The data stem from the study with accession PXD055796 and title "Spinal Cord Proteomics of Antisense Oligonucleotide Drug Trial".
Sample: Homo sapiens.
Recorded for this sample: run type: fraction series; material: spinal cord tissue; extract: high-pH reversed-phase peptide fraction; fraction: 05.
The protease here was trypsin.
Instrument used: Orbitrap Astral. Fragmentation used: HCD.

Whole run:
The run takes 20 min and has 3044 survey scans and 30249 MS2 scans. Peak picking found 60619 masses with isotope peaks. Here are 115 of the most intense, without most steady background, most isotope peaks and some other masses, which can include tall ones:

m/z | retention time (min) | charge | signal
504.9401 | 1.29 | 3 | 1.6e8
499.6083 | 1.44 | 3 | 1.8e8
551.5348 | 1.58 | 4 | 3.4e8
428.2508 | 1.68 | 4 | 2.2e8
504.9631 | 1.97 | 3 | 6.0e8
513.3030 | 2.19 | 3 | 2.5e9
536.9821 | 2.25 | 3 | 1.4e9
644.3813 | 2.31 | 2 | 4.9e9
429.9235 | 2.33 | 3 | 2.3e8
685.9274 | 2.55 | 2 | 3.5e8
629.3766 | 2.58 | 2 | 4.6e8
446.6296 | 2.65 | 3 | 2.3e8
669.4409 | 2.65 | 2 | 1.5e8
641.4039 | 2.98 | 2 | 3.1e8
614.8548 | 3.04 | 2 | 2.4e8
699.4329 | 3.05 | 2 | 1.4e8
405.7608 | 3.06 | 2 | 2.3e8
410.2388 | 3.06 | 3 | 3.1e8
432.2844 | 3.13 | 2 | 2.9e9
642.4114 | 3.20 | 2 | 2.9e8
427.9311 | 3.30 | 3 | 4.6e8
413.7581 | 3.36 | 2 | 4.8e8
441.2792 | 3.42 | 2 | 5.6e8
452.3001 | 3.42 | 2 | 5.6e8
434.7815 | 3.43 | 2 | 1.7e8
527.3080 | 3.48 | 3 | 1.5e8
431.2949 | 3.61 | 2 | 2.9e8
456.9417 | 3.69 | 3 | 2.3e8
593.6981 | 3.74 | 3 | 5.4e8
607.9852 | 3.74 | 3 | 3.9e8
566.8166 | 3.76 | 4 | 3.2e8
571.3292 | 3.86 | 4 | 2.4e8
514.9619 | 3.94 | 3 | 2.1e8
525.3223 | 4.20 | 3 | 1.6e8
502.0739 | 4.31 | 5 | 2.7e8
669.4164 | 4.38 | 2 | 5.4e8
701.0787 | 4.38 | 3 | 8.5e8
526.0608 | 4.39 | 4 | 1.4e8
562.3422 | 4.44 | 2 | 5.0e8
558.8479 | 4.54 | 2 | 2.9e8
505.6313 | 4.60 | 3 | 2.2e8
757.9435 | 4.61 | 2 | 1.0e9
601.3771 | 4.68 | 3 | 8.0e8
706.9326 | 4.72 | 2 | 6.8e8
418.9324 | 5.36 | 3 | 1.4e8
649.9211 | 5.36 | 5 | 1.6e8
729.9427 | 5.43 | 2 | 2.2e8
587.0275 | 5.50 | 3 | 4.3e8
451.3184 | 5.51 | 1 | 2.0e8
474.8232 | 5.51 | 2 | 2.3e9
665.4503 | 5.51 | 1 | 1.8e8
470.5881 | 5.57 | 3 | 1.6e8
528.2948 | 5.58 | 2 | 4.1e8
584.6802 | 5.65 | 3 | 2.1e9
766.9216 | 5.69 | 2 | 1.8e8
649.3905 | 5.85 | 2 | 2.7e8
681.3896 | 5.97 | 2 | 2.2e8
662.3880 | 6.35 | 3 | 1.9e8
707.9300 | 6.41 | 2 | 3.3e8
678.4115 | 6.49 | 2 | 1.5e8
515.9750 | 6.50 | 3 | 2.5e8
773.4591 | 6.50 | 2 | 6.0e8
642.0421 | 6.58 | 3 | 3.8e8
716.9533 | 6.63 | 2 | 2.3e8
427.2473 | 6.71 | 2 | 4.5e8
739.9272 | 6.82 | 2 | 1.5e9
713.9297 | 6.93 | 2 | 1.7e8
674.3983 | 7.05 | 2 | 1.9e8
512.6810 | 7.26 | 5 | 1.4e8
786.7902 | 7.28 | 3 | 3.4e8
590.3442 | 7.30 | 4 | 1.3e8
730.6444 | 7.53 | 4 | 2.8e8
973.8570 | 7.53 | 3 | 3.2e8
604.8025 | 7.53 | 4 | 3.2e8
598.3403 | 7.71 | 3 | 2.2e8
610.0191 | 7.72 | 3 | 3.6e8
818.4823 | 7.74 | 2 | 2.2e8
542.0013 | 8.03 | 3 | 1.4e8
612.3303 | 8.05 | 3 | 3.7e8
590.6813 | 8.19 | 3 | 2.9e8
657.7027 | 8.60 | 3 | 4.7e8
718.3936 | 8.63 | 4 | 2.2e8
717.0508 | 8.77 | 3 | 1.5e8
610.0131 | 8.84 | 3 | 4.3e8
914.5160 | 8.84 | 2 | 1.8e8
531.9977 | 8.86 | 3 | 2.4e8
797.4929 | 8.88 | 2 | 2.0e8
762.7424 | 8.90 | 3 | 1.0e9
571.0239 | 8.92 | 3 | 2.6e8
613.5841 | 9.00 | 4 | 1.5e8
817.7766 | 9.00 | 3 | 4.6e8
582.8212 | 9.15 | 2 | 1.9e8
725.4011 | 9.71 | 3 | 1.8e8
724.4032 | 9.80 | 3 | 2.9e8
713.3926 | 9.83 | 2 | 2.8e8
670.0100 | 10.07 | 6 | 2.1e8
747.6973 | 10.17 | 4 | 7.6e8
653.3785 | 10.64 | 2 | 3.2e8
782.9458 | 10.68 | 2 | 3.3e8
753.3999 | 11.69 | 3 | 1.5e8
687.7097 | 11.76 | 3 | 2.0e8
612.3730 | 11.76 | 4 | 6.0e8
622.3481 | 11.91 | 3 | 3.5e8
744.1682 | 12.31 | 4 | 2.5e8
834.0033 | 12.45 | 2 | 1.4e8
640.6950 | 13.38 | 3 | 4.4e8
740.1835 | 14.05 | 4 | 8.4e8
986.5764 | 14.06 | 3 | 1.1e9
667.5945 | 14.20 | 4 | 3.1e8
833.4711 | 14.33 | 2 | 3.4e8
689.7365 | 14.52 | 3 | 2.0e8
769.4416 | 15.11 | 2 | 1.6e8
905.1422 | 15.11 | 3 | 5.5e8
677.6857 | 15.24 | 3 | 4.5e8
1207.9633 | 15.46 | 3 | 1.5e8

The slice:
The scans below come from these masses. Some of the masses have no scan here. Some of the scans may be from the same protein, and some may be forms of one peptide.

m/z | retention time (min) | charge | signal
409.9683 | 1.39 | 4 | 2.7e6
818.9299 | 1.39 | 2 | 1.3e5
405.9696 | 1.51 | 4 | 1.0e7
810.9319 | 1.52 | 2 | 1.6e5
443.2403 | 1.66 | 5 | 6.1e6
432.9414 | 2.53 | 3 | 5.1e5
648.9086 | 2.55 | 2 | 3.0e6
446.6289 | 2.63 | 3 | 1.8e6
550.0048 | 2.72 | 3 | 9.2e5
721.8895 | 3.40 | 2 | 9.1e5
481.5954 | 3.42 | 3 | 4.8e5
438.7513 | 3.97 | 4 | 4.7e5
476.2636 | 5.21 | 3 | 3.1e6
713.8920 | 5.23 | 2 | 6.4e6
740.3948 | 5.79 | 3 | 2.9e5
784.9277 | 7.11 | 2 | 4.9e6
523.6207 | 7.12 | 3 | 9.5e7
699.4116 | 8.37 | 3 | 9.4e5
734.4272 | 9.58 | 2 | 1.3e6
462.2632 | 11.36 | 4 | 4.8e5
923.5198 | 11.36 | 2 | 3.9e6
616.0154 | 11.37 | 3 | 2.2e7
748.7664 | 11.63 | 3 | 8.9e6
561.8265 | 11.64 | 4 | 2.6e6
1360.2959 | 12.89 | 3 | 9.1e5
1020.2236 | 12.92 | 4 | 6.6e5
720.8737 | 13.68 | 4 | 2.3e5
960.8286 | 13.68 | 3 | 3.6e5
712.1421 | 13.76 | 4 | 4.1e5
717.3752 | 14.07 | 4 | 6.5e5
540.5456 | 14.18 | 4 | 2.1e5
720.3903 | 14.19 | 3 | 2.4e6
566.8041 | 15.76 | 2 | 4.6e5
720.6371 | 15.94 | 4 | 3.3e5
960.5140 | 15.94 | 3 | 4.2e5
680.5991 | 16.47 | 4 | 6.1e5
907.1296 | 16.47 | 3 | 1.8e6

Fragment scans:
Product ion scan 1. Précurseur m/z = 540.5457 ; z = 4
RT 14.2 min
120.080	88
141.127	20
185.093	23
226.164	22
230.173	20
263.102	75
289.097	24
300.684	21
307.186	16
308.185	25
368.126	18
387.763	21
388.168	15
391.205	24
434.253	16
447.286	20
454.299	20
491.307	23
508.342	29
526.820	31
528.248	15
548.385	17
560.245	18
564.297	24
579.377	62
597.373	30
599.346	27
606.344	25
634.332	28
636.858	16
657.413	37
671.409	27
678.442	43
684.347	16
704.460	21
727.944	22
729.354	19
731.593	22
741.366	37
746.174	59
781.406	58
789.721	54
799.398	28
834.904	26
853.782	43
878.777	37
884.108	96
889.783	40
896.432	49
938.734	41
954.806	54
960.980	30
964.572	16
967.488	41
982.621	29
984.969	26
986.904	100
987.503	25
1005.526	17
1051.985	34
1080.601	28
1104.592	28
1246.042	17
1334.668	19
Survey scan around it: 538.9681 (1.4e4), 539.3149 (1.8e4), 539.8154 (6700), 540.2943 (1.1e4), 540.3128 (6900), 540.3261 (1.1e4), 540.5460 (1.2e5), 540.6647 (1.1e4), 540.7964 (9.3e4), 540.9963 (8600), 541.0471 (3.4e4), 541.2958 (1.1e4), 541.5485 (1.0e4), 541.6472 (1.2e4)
Interpretation: [+304.2071]-EEAFDAIC[+57.0215]QLVAGK[+304.2071] (prob. 0.99)
From: Tubulin polymerization-promoting protein family member 3 (TPPP3, Q9BW30)
Interpreted peaks: 120.080 = Imm-F, 226.164 = y1^2, 387.763 = y5-17^2, 434.253 = b1, 491.307 = y2-17, 508.342 = y2, 579.377 = y3, 606.344 = a3, 634.332 = b3, 678.442 = y4, 781.406 = b4, 896.432 = b5

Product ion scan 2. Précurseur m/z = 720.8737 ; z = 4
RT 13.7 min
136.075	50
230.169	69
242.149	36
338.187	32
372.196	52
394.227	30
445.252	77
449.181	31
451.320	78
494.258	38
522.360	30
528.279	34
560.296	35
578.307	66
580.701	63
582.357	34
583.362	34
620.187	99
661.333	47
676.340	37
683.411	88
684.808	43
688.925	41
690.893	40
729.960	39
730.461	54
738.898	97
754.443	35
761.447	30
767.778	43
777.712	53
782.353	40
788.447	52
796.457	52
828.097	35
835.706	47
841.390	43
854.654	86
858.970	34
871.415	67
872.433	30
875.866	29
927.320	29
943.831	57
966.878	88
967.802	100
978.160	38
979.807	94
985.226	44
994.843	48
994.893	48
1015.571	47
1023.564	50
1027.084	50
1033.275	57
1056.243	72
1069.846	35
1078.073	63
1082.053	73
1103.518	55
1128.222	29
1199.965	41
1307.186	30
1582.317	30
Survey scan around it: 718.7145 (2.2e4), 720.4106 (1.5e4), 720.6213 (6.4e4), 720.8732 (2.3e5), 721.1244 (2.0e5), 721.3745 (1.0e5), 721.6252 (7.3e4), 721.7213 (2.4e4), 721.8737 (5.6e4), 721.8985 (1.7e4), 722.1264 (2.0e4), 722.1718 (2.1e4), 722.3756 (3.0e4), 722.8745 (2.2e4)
Interpretation: [+304.2071]-GESPLTDC[+57.0215]YGPFSGQLIATMK[+304.2071] (prob. 0.90)
From: Elongation factor-like GTPase 1 (EFL1, Q7Z2Z2)
Interpreted peaks: 136.075 = Imm-Y, 451.320 = y1, 560.296 = b3-18, 578.307 = b3, 582.357 = y2, 583.362 = y8^2, 683.411 = y3, 754.443 = y4, 788.447 = b5, 858.970 = y13^2

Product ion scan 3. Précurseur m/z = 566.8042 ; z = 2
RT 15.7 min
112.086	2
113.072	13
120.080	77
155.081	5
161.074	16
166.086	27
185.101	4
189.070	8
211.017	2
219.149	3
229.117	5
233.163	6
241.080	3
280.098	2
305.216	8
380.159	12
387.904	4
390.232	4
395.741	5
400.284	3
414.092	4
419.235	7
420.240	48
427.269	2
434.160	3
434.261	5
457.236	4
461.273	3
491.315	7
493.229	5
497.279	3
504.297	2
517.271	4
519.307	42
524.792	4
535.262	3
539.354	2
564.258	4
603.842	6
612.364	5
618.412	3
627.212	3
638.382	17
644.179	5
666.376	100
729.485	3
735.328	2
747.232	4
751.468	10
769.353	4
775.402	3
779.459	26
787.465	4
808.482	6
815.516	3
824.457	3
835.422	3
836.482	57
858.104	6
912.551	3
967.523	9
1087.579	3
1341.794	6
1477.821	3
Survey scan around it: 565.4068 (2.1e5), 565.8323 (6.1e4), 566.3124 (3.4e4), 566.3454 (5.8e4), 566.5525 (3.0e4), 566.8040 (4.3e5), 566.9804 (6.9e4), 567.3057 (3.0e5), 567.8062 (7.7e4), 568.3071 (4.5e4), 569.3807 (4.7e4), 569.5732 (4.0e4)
Interpretation: unassigned

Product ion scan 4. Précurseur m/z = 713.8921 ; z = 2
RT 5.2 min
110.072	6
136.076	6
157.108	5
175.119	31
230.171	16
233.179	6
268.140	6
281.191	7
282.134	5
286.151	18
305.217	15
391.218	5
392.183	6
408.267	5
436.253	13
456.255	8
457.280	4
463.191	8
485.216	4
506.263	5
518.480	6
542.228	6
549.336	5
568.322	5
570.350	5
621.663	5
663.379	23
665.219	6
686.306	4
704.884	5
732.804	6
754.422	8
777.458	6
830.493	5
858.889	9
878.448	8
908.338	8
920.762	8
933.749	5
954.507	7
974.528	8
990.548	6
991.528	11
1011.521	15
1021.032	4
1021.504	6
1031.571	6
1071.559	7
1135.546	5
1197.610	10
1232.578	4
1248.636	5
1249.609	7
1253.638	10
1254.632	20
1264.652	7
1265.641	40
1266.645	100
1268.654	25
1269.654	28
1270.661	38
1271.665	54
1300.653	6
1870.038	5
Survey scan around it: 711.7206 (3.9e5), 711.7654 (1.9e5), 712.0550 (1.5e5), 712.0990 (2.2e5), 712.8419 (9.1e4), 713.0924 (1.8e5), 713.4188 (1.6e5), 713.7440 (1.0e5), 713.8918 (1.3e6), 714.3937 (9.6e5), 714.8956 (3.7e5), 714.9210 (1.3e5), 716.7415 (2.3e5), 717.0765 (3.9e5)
Interpretation: [+304.2071]-MLNYQGLQR (prob. 0.99)
From: Galactocerebrosidase (GALC, P54803)
Interpreted peaks: 136.076 = Imm-Y, 157.108 = y1-18, 175.119 = y1, 286.151 = y2-17, 436.253 = b1, 456.255 = y4-17, 463.191 = int. NYQG, 549.336 = b2, 663.379 = b3, 704.884 = precursor-18^2, 878.448 = y7, 954.507 = b5, 991.528 = y8, 1011.521 = b6

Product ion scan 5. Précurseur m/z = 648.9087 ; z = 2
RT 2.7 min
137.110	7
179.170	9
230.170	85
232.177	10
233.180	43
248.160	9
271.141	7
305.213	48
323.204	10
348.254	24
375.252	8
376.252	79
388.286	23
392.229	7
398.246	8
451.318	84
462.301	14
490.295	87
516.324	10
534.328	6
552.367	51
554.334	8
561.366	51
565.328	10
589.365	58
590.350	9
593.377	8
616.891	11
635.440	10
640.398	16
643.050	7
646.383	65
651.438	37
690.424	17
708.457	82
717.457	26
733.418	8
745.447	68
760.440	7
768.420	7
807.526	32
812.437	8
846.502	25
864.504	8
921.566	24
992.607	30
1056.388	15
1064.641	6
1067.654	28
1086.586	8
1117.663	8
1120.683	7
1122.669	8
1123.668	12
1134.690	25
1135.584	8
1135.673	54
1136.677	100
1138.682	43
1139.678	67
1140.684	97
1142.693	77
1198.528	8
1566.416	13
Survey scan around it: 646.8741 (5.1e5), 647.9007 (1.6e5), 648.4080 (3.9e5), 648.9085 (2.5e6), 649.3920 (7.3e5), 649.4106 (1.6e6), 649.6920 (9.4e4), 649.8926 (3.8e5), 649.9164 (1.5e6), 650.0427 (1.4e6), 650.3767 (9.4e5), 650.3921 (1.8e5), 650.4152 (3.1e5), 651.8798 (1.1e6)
Interpretation: [+304.2071]-ANVGVTK[+304.2071] (prob. 0.99)
From: Tubulin polymerization-promoting protein family member 3 (TPPP3, Q9BW30)
Interpreted peaks: 271.141 = int. NVG, 305.213 = intact tag, 348.254 = a1, 376.252 = b1, 451.318 = y1, 462.301 = a2, 490.295 = b2, 552.367 = y2, 561.366 = a3, 589.365 = b3, 640.398 = precursor-17^2, 646.383 = b4, 651.438 = y3, 708.457 = y4, 717.457 = a5, 745.447 = b5, 807.526 = y5, 846.502 = b6, 921.566 = y6

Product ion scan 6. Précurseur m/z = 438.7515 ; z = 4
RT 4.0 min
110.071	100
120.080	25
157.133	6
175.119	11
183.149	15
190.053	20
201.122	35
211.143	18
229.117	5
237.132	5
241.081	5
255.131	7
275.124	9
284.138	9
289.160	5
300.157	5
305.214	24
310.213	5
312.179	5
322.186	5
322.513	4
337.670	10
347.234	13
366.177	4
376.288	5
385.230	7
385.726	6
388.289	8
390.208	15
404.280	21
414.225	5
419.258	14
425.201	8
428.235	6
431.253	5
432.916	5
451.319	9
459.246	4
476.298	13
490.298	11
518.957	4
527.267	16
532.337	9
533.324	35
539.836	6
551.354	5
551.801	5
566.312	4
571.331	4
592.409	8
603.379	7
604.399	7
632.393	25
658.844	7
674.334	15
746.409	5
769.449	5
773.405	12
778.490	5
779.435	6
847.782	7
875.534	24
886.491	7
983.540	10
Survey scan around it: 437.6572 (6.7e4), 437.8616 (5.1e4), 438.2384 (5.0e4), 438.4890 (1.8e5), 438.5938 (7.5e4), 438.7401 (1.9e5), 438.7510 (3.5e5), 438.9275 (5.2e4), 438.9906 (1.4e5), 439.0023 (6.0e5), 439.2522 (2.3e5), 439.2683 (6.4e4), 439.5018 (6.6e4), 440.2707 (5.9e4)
Interpretation: [+304.2071]-VEVHPLVFHTNR (prob. 0.99)
From: GTP-binding nuclear protein Ran (RAN, P62826)
Interpreted peaks: 110.071 = Imm-H, 120.080 = Imm-F, 175.119 = y1, 183.149 = int. PL-28, 201.122 = int. EV-28, 211.143 = int. PL, 229.117 = int. EV, 237.132 = int. VH, 255.131 = y4-18^2, 289.160 = y2, 305.214 = intact tag, 310.213 = int. PLV, 337.670 = y5^2, 366.177 = int. EVH, 376.288 = a1, 385.230 = b4^2, 390.208 = y3, 404.280 = b1, 490.298 = b6^2, 527.267 = y4, 533.324 = b2, 539.836 = b7^2, 551.801 = y9-18^2, 604.399 = a3, 632.393 = b3, 674.334 = y5, 769.449 = b4, 773.405 = y6, 886.491 = y7, 983.540 = y8

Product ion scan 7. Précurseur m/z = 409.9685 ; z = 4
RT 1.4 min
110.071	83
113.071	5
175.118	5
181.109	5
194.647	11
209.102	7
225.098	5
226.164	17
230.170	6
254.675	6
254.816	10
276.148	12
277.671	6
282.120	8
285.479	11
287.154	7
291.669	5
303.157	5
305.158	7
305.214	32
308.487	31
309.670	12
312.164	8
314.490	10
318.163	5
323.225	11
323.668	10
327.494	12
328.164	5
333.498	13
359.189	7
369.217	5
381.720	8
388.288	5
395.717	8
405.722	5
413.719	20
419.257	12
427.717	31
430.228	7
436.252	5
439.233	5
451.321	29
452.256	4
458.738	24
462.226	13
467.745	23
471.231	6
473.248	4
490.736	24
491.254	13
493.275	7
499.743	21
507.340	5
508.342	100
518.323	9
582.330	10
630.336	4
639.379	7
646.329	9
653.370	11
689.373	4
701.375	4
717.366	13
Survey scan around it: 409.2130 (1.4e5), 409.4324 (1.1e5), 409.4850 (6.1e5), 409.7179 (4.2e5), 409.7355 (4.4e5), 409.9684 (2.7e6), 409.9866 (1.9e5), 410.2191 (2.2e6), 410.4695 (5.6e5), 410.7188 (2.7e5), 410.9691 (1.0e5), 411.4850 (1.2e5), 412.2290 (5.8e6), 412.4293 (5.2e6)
Interpretation: [+304.2071]-M[+15.9949]GHAHSGMGK[+304.2071] (prob. 0.90) / [+304.2071]-MGH[+15.9949]AHSGMGK[+304.2071] (prob. 0.05)
From: Synapsin-1 (SYN1, P17600)
Interpreted peaks (top candidate): 110.071 = Imm-H, 181.109 = int. HA-28, 209.102 = int. HA, 225.098 = int. HS, 226.164 = y1^2, 254.675 = y2^2, 282.120 = int. HSG, 285.479 = b5^3, 305.214 = intact tag, 314.490 = b6^3, 323.668 = b3^2, 333.498 = b7^3, 359.189 = b4^2, 427.717 = b5^2, 451.321 = y1, 452.256 = b1, 462.226 = b6-18^2, 471.231 = b6^2, 490.736 = b7-18^2, 491.254 = b2-18, 499.743 = b7^2, 508.342 = y2, 582.330 = b3-64, 639.379 = y3, 646.329 = b3, 653.370 = b4-64, 689.373 = a4, 717.366 = b4

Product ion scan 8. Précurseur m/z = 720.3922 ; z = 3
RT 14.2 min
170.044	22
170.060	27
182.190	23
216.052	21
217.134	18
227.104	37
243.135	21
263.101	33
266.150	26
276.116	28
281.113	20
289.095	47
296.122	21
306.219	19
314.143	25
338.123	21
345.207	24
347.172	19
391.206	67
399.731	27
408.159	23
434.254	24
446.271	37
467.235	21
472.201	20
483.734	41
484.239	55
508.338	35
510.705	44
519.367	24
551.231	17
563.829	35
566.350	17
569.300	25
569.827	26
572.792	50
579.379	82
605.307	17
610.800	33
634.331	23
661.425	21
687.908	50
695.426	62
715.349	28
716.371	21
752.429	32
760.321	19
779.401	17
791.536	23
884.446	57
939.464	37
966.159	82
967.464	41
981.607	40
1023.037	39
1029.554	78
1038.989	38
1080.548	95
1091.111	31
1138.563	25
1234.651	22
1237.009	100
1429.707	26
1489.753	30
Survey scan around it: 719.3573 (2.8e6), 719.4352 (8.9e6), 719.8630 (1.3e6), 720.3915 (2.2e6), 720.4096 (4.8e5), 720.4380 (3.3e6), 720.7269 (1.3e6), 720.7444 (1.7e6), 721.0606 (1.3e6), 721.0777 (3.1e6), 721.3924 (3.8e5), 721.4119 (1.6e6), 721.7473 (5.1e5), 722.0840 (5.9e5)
The same neutral mass as scan 1, at another charge and at about the same time. Shared peaks include that scan's b1, b3, y2 and y3.
Interpretation: [+304.2071]-EEAFDAIC[+57.0215]QLVAGK[+304.2071] (prob. 0.99)
From: Tubulin polymerization-promoting protein family member 3 (TPPP3, Q9BW30)
Interpreted peaks: 434.254 = b1, 508.338 = y2, 579.379 = y3, 634.331 = b3, 939.464 = a6, 967.464 = b6, 1080.548 = b7

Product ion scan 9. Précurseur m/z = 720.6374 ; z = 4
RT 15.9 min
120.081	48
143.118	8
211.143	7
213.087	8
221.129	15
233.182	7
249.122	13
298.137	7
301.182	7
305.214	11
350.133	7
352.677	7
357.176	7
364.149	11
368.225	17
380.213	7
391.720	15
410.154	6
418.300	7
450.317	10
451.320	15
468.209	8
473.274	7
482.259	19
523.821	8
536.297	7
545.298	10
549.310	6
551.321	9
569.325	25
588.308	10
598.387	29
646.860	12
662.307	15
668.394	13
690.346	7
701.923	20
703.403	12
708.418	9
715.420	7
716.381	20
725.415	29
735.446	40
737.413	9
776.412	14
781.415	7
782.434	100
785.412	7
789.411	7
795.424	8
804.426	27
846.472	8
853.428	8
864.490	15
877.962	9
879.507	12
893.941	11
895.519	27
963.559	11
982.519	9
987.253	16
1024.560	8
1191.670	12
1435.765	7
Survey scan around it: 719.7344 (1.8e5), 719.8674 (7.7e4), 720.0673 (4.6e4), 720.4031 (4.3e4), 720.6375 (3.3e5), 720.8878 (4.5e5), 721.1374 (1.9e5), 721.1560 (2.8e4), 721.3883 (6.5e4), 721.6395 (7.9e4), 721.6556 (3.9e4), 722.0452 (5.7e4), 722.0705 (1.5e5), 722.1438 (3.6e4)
Interpretation: [+304.2071]-YTVGGLETFDSLTDLVEHFK[+304.2071] (prob. 0.99)
From: Tyrosine-protein phosphatase non-receptor type 6 (PTPN6, P29350)
Interpreted peaks: 120.081 = Imm-F, 221.129 = int. TF-28, 249.122 = int. TF, 305.214 = intact tag, 350.133 = int. FDS, 357.176 = int. GGLE, 364.149 = int. TFD, 368.225 = y3^2, 451.320 = y1, 473.274 = y5-18^2, 551.321 = b2-18, 569.325 = b2, 598.387 = y2, 646.860 = y8^2, 668.394 = b3, 703.403 = y9^2, 716.381 = precursor-17^4, 725.415 = b4, 735.446 = y3, 782.434 = b5, 795.424 = y11-18^2, 804.426 = y11^2, 846.472 = y4-18, 864.490 = y4, 877.962 = y12^2, 895.519 = b6, 963.559 = y5, 1024.560 = b7, 1191.670 = y7

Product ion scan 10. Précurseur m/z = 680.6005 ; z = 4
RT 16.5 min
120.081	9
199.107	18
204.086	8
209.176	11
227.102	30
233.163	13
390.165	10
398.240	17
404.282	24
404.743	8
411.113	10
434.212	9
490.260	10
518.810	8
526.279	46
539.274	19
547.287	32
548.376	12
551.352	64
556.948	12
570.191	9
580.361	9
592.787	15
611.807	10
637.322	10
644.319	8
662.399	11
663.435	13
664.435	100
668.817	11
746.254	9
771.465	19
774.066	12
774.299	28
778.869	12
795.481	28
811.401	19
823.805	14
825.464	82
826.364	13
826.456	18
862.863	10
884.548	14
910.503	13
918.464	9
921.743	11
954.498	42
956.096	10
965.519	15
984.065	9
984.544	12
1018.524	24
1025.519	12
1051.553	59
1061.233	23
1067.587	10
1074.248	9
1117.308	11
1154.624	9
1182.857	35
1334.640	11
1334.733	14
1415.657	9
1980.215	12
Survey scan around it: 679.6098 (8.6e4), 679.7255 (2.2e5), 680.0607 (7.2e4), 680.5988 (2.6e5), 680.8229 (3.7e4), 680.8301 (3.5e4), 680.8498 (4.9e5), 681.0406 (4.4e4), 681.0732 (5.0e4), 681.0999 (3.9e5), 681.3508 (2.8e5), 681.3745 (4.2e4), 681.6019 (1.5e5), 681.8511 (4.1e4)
Interpretation: [+304.2071]-VFIMDNC[+57.0215]EELIPEYLNFIR (prob. 0.99)
From: Heat shock protein HSP 90-alpha (HSP90AA1, P07900)
Interpreted peaks: 120.081 = Imm-F, 390.165 = int. PEY, 404.282 = b1, 526.279 = y8^2, 551.352 = b2, 662.399 = y5, 664.435 = b3, 795.481 = b4, 825.464 = y6, 910.503 = b5, 954.498 = y7, 1051.553 = y8

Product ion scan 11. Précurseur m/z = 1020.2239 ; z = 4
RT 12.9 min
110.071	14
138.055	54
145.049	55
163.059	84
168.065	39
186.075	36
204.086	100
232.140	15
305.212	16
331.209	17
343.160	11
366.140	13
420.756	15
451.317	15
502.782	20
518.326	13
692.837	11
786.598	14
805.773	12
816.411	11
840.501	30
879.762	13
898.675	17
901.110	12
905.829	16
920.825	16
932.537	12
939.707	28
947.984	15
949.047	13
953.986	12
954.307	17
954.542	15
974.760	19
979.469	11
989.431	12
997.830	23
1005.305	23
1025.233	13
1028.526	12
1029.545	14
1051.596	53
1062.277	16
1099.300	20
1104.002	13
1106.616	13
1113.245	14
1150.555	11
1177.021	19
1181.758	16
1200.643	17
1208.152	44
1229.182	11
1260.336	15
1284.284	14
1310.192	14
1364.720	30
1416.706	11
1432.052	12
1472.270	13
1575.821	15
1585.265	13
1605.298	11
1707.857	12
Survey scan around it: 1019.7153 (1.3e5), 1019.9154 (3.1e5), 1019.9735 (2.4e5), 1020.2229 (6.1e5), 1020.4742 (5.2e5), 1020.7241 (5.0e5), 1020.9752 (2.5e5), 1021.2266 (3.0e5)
Interpretation: [+304.2071]-N[+1864.6342]VTTVLNDPNPIWLVGR via the M+1 peak (prob. 0.90)
From: Transmembrane protein 231 (TMEM231, Q9H6L2)
Interpreted peaks: 138.055 = HexNAc fragment oxonium, 168.065 = HexNAc-2H2O oxonium, 186.075 = HexNAc-H2O oxonium, 204.086 = HexNAc oxonium, 232.140 = y2, 305.212 = intact tag, 331.209 = y3, 343.160 = int. LND, 366.140 = HexHexNAc oxonium, 420.756 = y7^2, 518.326 = b2, 805.773 = Y1^3, 840.501 = y7, 954.542 = y8, 1051.596 = y9, 1106.616 = Y0^2, 1208.152 = Y1^2

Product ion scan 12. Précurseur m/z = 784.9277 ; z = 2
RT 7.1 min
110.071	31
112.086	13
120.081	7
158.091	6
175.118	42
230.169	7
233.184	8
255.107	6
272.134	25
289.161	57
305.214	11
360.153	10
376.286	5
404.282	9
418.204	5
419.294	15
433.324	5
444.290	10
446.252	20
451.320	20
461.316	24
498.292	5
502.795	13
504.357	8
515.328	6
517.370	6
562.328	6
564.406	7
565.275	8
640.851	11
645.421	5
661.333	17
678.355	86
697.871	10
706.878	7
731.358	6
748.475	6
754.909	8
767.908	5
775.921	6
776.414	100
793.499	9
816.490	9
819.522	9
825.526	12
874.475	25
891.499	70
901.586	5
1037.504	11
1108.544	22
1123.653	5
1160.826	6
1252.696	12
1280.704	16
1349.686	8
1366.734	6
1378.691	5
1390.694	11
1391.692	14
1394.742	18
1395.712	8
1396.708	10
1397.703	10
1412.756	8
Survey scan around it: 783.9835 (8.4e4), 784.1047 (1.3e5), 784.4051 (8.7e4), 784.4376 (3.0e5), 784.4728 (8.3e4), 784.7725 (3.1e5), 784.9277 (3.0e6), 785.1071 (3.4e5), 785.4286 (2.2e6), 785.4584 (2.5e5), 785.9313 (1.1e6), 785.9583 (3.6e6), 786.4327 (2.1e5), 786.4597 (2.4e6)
Interpretation: [+304.2071]-RAPFDLFENR (prob. 0.99)
From: Heat shock protein HSP 90-alpha (HSP90AA1, P07900)
Interpreted peaks: 112.086 = Imm-R-17, 120.081 = Imm-F, 158.091 = y1-17, 175.118 = y1, 272.134 = y2-17, 289.161 = y2, 305.214 = intact tag, 360.153 = int. PFD, 418.204 = y3, 433.324 = a1, 446.252 = b5^2, 461.316 = b1, 502.795 = b6^2, 504.357 = a2, 515.328 = b2-17, 565.275 = y4, 640.851 = b8^2, 661.333 = y5-17, 678.355 = y5, 697.871 = b9^2, 775.921 = precursor-18^2, 776.414 = precursor-17^2, 874.475 = b5-17, 891.499 = b5, 1037.504 = y8, 1108.544 = y9, 1252.696 = a8, 1280.704 = b8, 1366.734 = a9, 1394.742 = b9

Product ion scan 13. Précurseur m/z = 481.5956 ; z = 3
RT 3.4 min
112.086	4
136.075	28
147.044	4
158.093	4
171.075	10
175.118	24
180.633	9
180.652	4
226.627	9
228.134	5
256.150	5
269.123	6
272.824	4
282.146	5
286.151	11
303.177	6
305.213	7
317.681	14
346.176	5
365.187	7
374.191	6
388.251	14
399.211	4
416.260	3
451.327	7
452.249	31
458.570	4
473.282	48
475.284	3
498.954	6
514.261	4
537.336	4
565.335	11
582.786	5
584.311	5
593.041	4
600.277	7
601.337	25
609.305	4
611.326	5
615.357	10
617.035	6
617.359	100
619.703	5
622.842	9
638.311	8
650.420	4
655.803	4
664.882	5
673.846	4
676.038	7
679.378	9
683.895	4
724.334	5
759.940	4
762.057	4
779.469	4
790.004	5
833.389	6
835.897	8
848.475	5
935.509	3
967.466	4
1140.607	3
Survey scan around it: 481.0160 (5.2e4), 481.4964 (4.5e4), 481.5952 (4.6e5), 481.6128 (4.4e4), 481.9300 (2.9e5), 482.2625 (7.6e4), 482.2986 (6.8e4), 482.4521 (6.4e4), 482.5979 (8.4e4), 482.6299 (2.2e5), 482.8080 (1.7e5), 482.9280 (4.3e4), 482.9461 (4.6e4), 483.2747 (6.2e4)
Against scan 4, this peptide measures about 16.00 Da heavier. Recurring here: that scan's y1. Moved by the same mass: that scan's b1 to 452.249, b2 to 565.335, b3 to 679.378.
Interpretation: [+304.2071]-M[+15.9949]LNYQGLQR (prob. 0.99)
From: Galactocerebrosidase (GALC, P54803)
Interpreted peaks: 112.086 = Imm-R-17, 136.075 = Imm-Y, 158.093 = y1-17, 175.118 = y1, 286.151 = y2-17, 303.177 = y2, 305.213 = intact tag, 374.191 = y6-17^2, 416.260 = y3, 452.249 = b1, 473.282 = y4, 537.336 = a2, 565.335 = b2, 584.311 = y5-17, 601.337 = y5, 679.378 = b3, 1140.607 = b7

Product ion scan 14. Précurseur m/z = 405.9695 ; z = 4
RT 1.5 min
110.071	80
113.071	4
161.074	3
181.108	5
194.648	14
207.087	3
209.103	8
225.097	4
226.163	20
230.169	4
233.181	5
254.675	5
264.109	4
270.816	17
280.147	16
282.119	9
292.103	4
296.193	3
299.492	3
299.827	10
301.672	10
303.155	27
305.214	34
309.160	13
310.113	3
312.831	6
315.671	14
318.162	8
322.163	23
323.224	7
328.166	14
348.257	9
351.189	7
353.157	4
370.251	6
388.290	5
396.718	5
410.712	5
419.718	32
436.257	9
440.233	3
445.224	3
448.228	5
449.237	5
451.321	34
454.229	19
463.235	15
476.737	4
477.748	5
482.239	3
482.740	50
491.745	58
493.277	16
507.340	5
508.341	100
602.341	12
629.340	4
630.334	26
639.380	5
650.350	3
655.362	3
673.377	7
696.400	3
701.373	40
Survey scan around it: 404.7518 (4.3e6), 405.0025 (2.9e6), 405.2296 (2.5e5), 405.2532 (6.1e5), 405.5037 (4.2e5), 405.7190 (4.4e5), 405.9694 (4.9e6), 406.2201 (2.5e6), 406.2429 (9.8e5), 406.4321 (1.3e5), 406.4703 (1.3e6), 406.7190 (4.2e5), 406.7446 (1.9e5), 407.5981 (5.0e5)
Relative to scan 7, this peptide measures about 16.00 Da lighter. Recurring here: that scan's y1, y1^2, y2, y2^2 and y3. Moved by the same mass, divided by the ion's charge: scan 7's b1 to 436.257, b3 to 630.334, b3^2 to 315.671, b4 to 701.373, b4^2 to 351.189.
Interpretation: [+304.2071]-MGHAHSGMGK[+304.2071] (prob. 0.99)
From: Synapsin-1 (SYN1, P17600)
Interpreted peaks: 110.071 = Imm-H, 181.108 = int. HA-28, 207.087 = int. HS-18, 209.103 = int. HA, 225.097 = int. HS, 226.163 = y1^2, 254.675 = y2^2, 264.109 = int. HSG-18, 280.147 = b5^3, 282.119 = int. HSG, 305.214 = intact tag, 309.160 = b6^3, 315.671 = b3^2, 328.166 = b7^3, 351.189 = b4^2, 353.157 = int. AHSG, 410.712 = b5-18^2, 419.718 = b5^2, 436.257 = b1, 451.321 = y1, 454.229 = b6-18^2, 463.235 = b6^2, 482.740 = b7-18^2, 491.745 = b7^2, 493.277 = b2, 508.341 = y2, 602.341 = a3, 630.334 = b3, 639.380 = y3, 673.377 = a4, 696.400 = y4, 701.373 = b4

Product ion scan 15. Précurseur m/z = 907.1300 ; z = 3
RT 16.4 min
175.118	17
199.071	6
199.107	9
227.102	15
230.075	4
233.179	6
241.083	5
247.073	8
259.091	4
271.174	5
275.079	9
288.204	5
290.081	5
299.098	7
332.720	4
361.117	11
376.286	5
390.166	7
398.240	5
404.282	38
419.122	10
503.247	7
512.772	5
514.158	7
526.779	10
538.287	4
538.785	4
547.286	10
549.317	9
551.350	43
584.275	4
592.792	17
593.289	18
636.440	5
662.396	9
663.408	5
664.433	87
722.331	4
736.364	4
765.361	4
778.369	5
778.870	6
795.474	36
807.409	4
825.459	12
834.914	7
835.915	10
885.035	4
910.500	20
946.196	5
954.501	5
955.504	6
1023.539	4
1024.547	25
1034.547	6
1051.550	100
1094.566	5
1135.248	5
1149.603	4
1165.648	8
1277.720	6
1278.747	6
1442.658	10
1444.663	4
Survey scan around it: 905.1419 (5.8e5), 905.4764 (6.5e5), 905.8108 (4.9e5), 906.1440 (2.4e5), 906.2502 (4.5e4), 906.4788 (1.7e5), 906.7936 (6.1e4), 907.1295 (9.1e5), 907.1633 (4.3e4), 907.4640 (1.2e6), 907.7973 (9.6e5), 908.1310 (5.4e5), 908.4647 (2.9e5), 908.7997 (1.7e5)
The same neutral mass as scan 10, in a different charge state and at about the same time. Recurring here: scan 10's b2, b3, b4, b5, y5, y6, y7 and y8.
Interpretation: [+304.2071]-VFIMDNC[+57.0215]EELIPEYLNFIR (prob. 0.99)
From: Heat shock protein HSP 90-alpha (HSP90AA1, P07900)
Interpreted peaks: 175.118 = y1, 199.107 = int. PE-28, 227.102 = int. PE, 230.075 = int. DN, 241.083 = int. EE-18, 247.073 = int. MD, 259.091 = int. EE, 271.174 = y2-17, 275.079 = int. NC[+57.0215], 288.204 = y2, 290.081 = int. C[+57.0215]E, 361.117 = int. MDN, 376.286 = a1, 390.166 = int. PEY, 404.282 = b1, 419.122 = int. C[+57.0215]EE, 503.247 = int. IPEY, 549.317 = y4, 551.350 = b2, 636.440 = a3, 662.396 = y5, 664.433 = b3, 795.474 = b4, 825.459 = y6, 910.500 = b5, 954.501 = y7, 955.504 = y7 M+1, 1024.547 = b6, 1051.550 = y8, 1277.720 = y10, 1442.658 = b9

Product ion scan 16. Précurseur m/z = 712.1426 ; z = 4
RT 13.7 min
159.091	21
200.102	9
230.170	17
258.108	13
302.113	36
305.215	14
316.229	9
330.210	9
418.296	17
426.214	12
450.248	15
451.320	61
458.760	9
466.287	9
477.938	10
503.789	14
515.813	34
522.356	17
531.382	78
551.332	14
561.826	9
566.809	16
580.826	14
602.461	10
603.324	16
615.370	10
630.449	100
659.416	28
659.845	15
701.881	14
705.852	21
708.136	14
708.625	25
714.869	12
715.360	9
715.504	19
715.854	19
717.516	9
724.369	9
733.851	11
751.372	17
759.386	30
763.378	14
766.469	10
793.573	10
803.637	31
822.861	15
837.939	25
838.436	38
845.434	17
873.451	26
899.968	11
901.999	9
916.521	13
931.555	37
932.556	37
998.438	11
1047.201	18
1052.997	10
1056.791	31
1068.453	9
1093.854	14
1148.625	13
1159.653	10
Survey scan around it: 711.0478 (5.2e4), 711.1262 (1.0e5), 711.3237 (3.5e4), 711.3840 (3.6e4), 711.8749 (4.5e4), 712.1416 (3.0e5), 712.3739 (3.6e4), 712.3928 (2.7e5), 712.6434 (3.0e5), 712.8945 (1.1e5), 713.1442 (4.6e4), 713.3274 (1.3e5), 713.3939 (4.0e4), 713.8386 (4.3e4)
Interpretation: [+304.2071]-IIVWDVAAGVAQC[+57.0215]EIQEHAK[+304.2071] (prob. 0.99)
From: WD repeat-containing protein 11 (WDR11, Q9BZH6)
Interpreted peaks: 159.091 = Imm-W, 200.102 = int. AAG, 305.215 = intact tag, 330.210 = y3^2, 418.296 = b1, 450.248 = y5-17^2, 451.320 = y1, 458.760 = y5^2, 522.356 = y2, 531.382 = b2, 602.461 = a3, 630.449 = b3, 659.416 = y3, 659.845 = y8^2, 714.869 = y9-18^2, 715.360 = y9-17^2, 759.386 = y10^2, 899.968 = y14-17^2, 916.521 = y5, 931.555 = b5, 932.556 = b5 M+1

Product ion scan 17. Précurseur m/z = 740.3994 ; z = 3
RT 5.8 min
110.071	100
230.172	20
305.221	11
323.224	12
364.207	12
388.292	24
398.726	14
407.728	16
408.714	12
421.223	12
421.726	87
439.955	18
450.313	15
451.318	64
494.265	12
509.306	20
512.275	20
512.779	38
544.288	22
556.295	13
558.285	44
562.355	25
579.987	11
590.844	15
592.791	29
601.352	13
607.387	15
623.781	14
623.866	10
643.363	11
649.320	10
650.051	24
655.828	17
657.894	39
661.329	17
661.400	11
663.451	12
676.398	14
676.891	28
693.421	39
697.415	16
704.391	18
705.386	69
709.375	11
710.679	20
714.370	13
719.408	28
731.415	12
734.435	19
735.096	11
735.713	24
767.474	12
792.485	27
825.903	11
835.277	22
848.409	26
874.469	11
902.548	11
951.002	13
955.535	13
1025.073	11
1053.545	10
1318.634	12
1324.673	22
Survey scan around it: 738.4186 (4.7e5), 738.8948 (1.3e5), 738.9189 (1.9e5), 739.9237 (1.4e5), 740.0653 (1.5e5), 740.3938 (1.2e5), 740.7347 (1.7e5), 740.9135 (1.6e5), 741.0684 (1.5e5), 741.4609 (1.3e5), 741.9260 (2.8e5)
Interpretation: [+304.2071]-WVDHLC[+57.0215]SPQVNQK[+304.2071] (prob. 0.99)
From: WD repeat-containing protein 11 (WDR11, Q9BZH6)
Interpreted peaks: 110.071 = Imm-H, 421.726 = b4^2, 451.318 = y1, 509.306 = y6^2, 558.285 = b6^2, 562.355 = y2-17, 592.791 = b7-18^2, 676.398 = y3-17, 693.421 = y3, 705.386 = b3, 714.370 = b9^2, 792.485 = y4, 955.535 = b5

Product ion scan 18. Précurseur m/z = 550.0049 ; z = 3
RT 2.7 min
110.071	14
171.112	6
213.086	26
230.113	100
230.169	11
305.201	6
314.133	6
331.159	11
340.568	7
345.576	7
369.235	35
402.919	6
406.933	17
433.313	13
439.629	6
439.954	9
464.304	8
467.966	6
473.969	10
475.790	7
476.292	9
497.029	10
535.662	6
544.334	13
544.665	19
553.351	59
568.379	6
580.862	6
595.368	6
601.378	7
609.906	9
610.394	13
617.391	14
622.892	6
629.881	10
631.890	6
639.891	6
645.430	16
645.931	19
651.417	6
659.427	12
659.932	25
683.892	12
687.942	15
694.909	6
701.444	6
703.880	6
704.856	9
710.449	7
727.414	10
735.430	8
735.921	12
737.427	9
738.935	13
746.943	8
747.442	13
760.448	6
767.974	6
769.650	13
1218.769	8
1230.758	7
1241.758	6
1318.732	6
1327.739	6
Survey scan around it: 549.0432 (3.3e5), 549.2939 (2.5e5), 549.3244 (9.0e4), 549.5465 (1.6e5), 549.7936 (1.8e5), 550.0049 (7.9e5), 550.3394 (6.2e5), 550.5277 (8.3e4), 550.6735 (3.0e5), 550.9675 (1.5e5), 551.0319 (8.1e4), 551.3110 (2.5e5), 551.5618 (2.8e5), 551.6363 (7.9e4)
Interpretation: [+304.2071]-RK[+304.2071]PDIVTPN (prob. 0.95)
From: Glycogen [starch] synthase, muscle (GYS1, P13807)
Interpreted peaks: 213.086 = y2-17, 230.113 = y2, 314.133 = y3-17, 331.159 = y3, 433.313 = a1, 544.334 = precursor-17^3, 544.665 = precursor-17^3 M+1, 553.351 = b4^2, 601.378 = b5-17^2, 659.427 = b6^2, 701.444 = b7-17^2, 1218.769 = b5

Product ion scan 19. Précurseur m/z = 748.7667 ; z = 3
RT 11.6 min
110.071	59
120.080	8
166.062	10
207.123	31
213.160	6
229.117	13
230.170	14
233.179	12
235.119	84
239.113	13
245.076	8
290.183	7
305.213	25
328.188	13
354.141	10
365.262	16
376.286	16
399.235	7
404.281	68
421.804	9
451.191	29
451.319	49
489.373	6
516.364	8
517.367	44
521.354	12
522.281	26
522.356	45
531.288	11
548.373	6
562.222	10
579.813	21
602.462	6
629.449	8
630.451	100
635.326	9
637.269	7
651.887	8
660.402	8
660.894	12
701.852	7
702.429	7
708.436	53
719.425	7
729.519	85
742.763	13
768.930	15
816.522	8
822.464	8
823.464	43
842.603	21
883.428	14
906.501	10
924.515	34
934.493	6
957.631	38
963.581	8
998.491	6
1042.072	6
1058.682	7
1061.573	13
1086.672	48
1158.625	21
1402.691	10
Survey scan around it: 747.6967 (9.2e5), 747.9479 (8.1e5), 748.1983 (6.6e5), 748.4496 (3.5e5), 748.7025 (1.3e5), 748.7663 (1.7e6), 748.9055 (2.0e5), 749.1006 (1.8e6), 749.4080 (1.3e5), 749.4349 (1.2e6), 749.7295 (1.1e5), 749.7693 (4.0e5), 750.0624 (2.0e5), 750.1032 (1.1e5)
Interpretation: [+304.2071]-VLLVIDEPHTDWAK[+304.2071] (prob. 0.99)
From: Synapsin-1 (SYN1, P17600)
Interpreted peaks: 110.071 = Imm-H, 207.123 = int. PH-28, 213.160 = int. LV, 229.117 = int. ID, 235.119 = int. PH, 239.113 = int. HT, 245.076 = int. DE, 305.213 = intact tag, 328.188 = int. VID, 354.141 = int. HTD, 376.286 = a1, 404.281 = b1, 451.191 = int. PHTD, 451.319 = y1, 489.373 = a2, 517.367 = b2, 522.281 = y6-18^2, 522.356 = y2, 531.288 = y6^2, 579.813 = y7^2, 602.462 = a3, 630.451 = b3, 635.326 = y8-18^2, 637.269 = int. PHTDW, 651.887 = b9-18^2, 660.894 = b9^2, 701.852 = y9^2, 708.436 = y3, 729.519 = b4, 742.763 = precursor-18^3, 768.930 = b11^2, 823.464 = y4, 842.603 = b5, 906.501 = y5-18, 924.515 = y5, 957.631 = b6, 1058.682 = a7, 1061.573 = y6, 1086.672 = b7, 1158.625 = y7, 1402.691 = y9

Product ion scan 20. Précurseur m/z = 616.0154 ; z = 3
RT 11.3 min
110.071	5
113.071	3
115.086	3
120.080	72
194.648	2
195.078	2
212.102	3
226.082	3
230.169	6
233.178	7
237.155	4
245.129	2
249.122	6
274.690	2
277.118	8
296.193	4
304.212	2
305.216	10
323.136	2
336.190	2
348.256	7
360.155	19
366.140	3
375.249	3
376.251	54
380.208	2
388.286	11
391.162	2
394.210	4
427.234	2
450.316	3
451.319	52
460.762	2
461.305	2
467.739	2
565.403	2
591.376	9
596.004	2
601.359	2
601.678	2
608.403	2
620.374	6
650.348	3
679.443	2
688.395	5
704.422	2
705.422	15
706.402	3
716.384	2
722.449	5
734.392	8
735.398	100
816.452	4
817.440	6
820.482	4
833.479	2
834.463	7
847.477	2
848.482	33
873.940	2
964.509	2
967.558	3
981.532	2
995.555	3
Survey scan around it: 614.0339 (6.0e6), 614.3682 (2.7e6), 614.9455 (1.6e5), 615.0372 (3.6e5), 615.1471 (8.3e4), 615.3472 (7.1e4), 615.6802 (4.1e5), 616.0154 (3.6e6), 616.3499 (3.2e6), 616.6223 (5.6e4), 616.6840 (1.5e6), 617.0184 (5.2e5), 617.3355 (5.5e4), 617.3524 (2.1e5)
Interpretation: [+304.2071]-APFDLFENR[+0.9840]K[+304.2071] (prob. 0.90)
From: Heat shock protein HSP 90-alpha (HSP90AA1, P07900)
Interpreted peaks: 120.080 = Imm-F, 245.129 = int. PF, 249.122 = int. FE-28, 277.118 = int. FE, 296.193 = y2-17^2, 305.216 = intact tag, 348.256 = a1, 360.155 = int. PFD, 376.251 = b1, 391.162 = int. FEN, 451.319 = y1, 591.376 = y2-17, 608.403 = y2, 620.374 = b3, 705.422 = y3-17, 722.449 = y3, 735.398 = b4, 820.482 = a5, 833.479 = y4-18, 834.463 = y4-17, 848.482 = b5, 967.558 = a6, 981.532 = y5-17, 995.555 = b6

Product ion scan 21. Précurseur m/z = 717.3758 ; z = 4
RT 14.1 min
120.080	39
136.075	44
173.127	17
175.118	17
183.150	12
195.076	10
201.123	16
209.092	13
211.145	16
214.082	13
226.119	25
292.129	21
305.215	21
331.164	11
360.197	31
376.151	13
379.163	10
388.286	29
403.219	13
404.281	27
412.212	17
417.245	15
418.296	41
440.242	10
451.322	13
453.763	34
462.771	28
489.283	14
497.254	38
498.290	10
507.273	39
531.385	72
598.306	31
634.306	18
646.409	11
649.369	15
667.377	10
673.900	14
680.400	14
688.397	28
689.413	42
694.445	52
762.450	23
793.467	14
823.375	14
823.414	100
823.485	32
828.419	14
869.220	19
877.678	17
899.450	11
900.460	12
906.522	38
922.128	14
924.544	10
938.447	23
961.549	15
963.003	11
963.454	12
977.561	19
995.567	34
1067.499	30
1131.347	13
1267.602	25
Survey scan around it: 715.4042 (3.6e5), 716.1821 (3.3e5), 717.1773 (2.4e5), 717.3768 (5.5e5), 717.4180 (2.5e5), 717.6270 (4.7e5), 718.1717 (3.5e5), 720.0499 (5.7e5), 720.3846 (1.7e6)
Interpretation: [+304.2071]-LLYETALLSSGFSLEDPQTHANR (prob. 0.99)
From: Heat shock protein HSP 90-alpha (HSP90AA1, P07900)
Interpreted peaks: 120.080 = Imm-F, 136.075 = Imm-Y, 173.127 = int. LS-28, 175.118 = y1, 201.123 = int. LS, 226.119 = int. PQ, 292.129 = int. SGF, 305.215 = intact tag, 360.197 = y3, 379.163 = int. SSGF, 412.212 = y7^2, 418.296 = b1, 497.254 = y4, 531.385 = b2, 598.306 = y5, 634.306 = y11^2, 694.445 = b3, 823.375 = y15^2, 823.414 = y7, 823.485 = b4, 906.522 = b5-18, 924.544 = b5, 938.447 = y8, 963.454 = y18-17^2, 977.561 = b6-18, 995.567 = b6, 1067.499 = y9, 1267.602 = y11

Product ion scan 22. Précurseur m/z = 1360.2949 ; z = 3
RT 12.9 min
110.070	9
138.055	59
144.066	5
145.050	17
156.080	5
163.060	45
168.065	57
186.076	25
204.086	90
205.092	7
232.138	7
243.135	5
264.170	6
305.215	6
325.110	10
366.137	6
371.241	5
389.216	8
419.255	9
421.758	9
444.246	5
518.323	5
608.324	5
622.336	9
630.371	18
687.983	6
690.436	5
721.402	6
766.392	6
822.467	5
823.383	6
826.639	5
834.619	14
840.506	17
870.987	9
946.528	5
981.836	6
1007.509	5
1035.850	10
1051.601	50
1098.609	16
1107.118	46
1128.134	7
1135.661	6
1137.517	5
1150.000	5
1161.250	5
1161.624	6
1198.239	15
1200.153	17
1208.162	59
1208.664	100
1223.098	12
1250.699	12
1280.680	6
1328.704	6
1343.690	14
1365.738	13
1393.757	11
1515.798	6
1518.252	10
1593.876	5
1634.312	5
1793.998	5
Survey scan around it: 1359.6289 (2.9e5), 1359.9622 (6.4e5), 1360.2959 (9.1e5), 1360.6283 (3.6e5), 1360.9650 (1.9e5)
Interpretation: unknown

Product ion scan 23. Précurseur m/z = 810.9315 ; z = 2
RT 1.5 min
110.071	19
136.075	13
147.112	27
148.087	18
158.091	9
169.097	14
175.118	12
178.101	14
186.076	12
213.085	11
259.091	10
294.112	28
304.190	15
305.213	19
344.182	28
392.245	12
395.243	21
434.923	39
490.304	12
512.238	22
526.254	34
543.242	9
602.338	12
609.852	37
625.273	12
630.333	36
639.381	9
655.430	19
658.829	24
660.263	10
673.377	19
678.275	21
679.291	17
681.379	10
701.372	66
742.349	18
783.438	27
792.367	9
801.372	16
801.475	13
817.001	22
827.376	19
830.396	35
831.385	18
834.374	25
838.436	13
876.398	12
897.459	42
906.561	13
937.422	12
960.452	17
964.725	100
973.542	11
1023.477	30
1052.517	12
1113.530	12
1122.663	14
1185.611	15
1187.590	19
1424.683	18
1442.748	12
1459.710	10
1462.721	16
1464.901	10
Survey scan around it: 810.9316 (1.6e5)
The same neutral mass as scan 14, in a different charge state and at about the same time. The peaks in common include scan 14's b3, b4 and y3.
Interpretation: [+304.2071]-MGHAHSGMGK[+304.2071] (prob. 0.99)
From: Synapsin-1 (SYN1, P17600)
Interpreted peaks: 110.071 = Imm-H, 305.213 = intact tag, 602.338 = a3, 630.333 = b3, 639.381 = y3, 673.377 = a4, 701.372 = b4, 783.438 = y5, 838.436 = b5, 1113.530 = b8, 1185.611 = y9

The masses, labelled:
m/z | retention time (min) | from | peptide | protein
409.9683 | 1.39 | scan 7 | [+304.2071]-M[+15.9949]GHAHSGMGK[+304.2071] (site uncertain) | SYN1
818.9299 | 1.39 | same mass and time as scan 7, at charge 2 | [+304.2071]-M[+15.9949]GHAHSGMGK[+304.2071] (site uncertain) | SYN1
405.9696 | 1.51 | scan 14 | [+304.2071]-MGHAHSGMGK[+304.2071] | SYN1
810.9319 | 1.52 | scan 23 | [+304.2071]-MGHAHSGMGK[+304.2071] | SYN1
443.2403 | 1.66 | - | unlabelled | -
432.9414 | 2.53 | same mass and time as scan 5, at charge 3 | [+304.2071]-ANVGVTK[+304.2071] | TPPP3
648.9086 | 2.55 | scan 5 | [+304.2071]-ANVGVTK[+304.2071] | TPPP3
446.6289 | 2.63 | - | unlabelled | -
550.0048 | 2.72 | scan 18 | [+304.2071]-RK[+304.2071]PDIVTPN | GYS1
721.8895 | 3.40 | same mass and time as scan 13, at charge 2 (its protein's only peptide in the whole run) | [+304.2071]-M[+15.9949]LNYQGLQR | GALC (rests on one peptide)
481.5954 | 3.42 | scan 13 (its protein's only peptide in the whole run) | [+304.2071]-M[+15.9949]LNYQGLQR | GALC (rests on one peptide)
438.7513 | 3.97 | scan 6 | [+304.2071]-VEVHPLVFHTNR | RAN
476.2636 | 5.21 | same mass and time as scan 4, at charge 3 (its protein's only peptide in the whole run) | [+304.2071]-MLNYQGLQR | GALC (rests on one peptide)
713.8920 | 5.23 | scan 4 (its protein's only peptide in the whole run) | [+304.2071]-MLNYQGLQR | GALC (rests on one peptide)
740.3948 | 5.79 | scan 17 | [+304.2071]-WVDHLC[+57.0215]SPQVNQK[+304.2071] | WDR11
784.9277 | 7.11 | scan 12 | [+304.2071]-RAPFDLFENR | HSP90AA1
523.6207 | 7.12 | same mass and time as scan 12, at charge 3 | [+304.2071]-RAPFDLFENR | HSP90AA1
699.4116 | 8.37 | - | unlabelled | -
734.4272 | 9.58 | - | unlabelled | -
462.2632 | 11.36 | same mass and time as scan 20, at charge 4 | [+304.2071]-APFDLFENR[+0.9840]K[+304.2071] | HSP90AA1
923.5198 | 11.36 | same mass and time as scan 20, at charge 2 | [+304.2071]-APFDLFENR[+0.9840]K[+304.2071] | HSP90AA1
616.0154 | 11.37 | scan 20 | [+304.2071]-APFDLFENR[+0.9840]K[+304.2071] | HSP90AA1
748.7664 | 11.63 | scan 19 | [+304.2071]-VLLVIDEPHTDWAK[+304.2071] | SYN1
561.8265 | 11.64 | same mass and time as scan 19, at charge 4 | [+304.2071]-VLLVIDEPHTDWAK[+304.2071] | SYN1
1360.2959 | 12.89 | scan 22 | unlabelled | -
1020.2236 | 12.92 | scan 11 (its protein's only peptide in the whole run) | [+304.2071]-N[+1864.6342]VTTVLNDPNPIWLVGR via the M+1 peak | TMEM231 (rests on one peptide)
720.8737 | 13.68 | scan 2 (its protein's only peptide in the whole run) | [+304.2071]-GESPLTDC[+57.0215]YGPFSGQLIATMK[+304.2071] | EFL1 (rests on one peptide)
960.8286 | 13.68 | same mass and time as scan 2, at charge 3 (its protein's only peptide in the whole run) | [+304.2071]-GESPLTDC[+57.0215]YGPFSGQLIATMK[+304.2071] | EFL1 (rests on one peptide)
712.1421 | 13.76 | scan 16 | [+304.2071]-IIVWDVAAGVAQC[+57.0215]EIQEHAK[+304.2071] | WDR11
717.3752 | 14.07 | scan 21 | [+304.2071]-LLYETALLSSGFSLEDPQTHANR | HSP90AA1
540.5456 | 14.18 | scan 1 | [+304.2071]-EEAFDAIC[+57.0215]QLVAGK[+304.2071] | TPPP3
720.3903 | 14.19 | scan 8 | [+304.2071]-EEAFDAIC[+57.0215]QLVAGK[+304.2071] | TPPP3
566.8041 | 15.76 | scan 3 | unlabelled | -
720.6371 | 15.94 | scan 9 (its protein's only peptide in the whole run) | [+304.2071]-YTVGGLETFDSLTDLVEHFK[+304.2071] | PTPN6 (rests on one peptide)
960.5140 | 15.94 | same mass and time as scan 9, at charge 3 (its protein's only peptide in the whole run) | [+304.2071]-YTVGGLETFDSLTDLVEHFK[+304.2071] | PTPN6 (rests on one peptide)
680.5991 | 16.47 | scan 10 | [+304.2071]-VFIMDNC[+57.0215]EELIPEYLNFIR | HSP90AA1
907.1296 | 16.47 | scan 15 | [+304.2071]-VFIMDNC[+57.0215]EELIPEYLNFIR | HSP90AA1

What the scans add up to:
- Scans 1, 5 and 8: 2 peptides of Tubulin polymerization-promoting protein family member 3 (TPPP3, Q9BW30). These scans cover residues 93-106 and 109-115 of its 176 residues.
- Scans 7, 14, 19 and 23: 2 peptides of Synapsin-1 (SYN1, P17600). These scans cover residues 115-128 and 270-279 of its 705 residues.
- Scans 10, 12, 15, 20 and 21: 4 peptides of Heat shock protein HSP 90-alpha (HSP90AA1, P07900). These scans cover residues 346-356, 368-386 and 665-687 of its 732 residues.
- Scans 16 and 17: 2 peptides of WD repeat-containing protein 11 (WDR11, Q9BZH6). These scans cover residues 95-114 and 1112-1124 of its 1224 residues.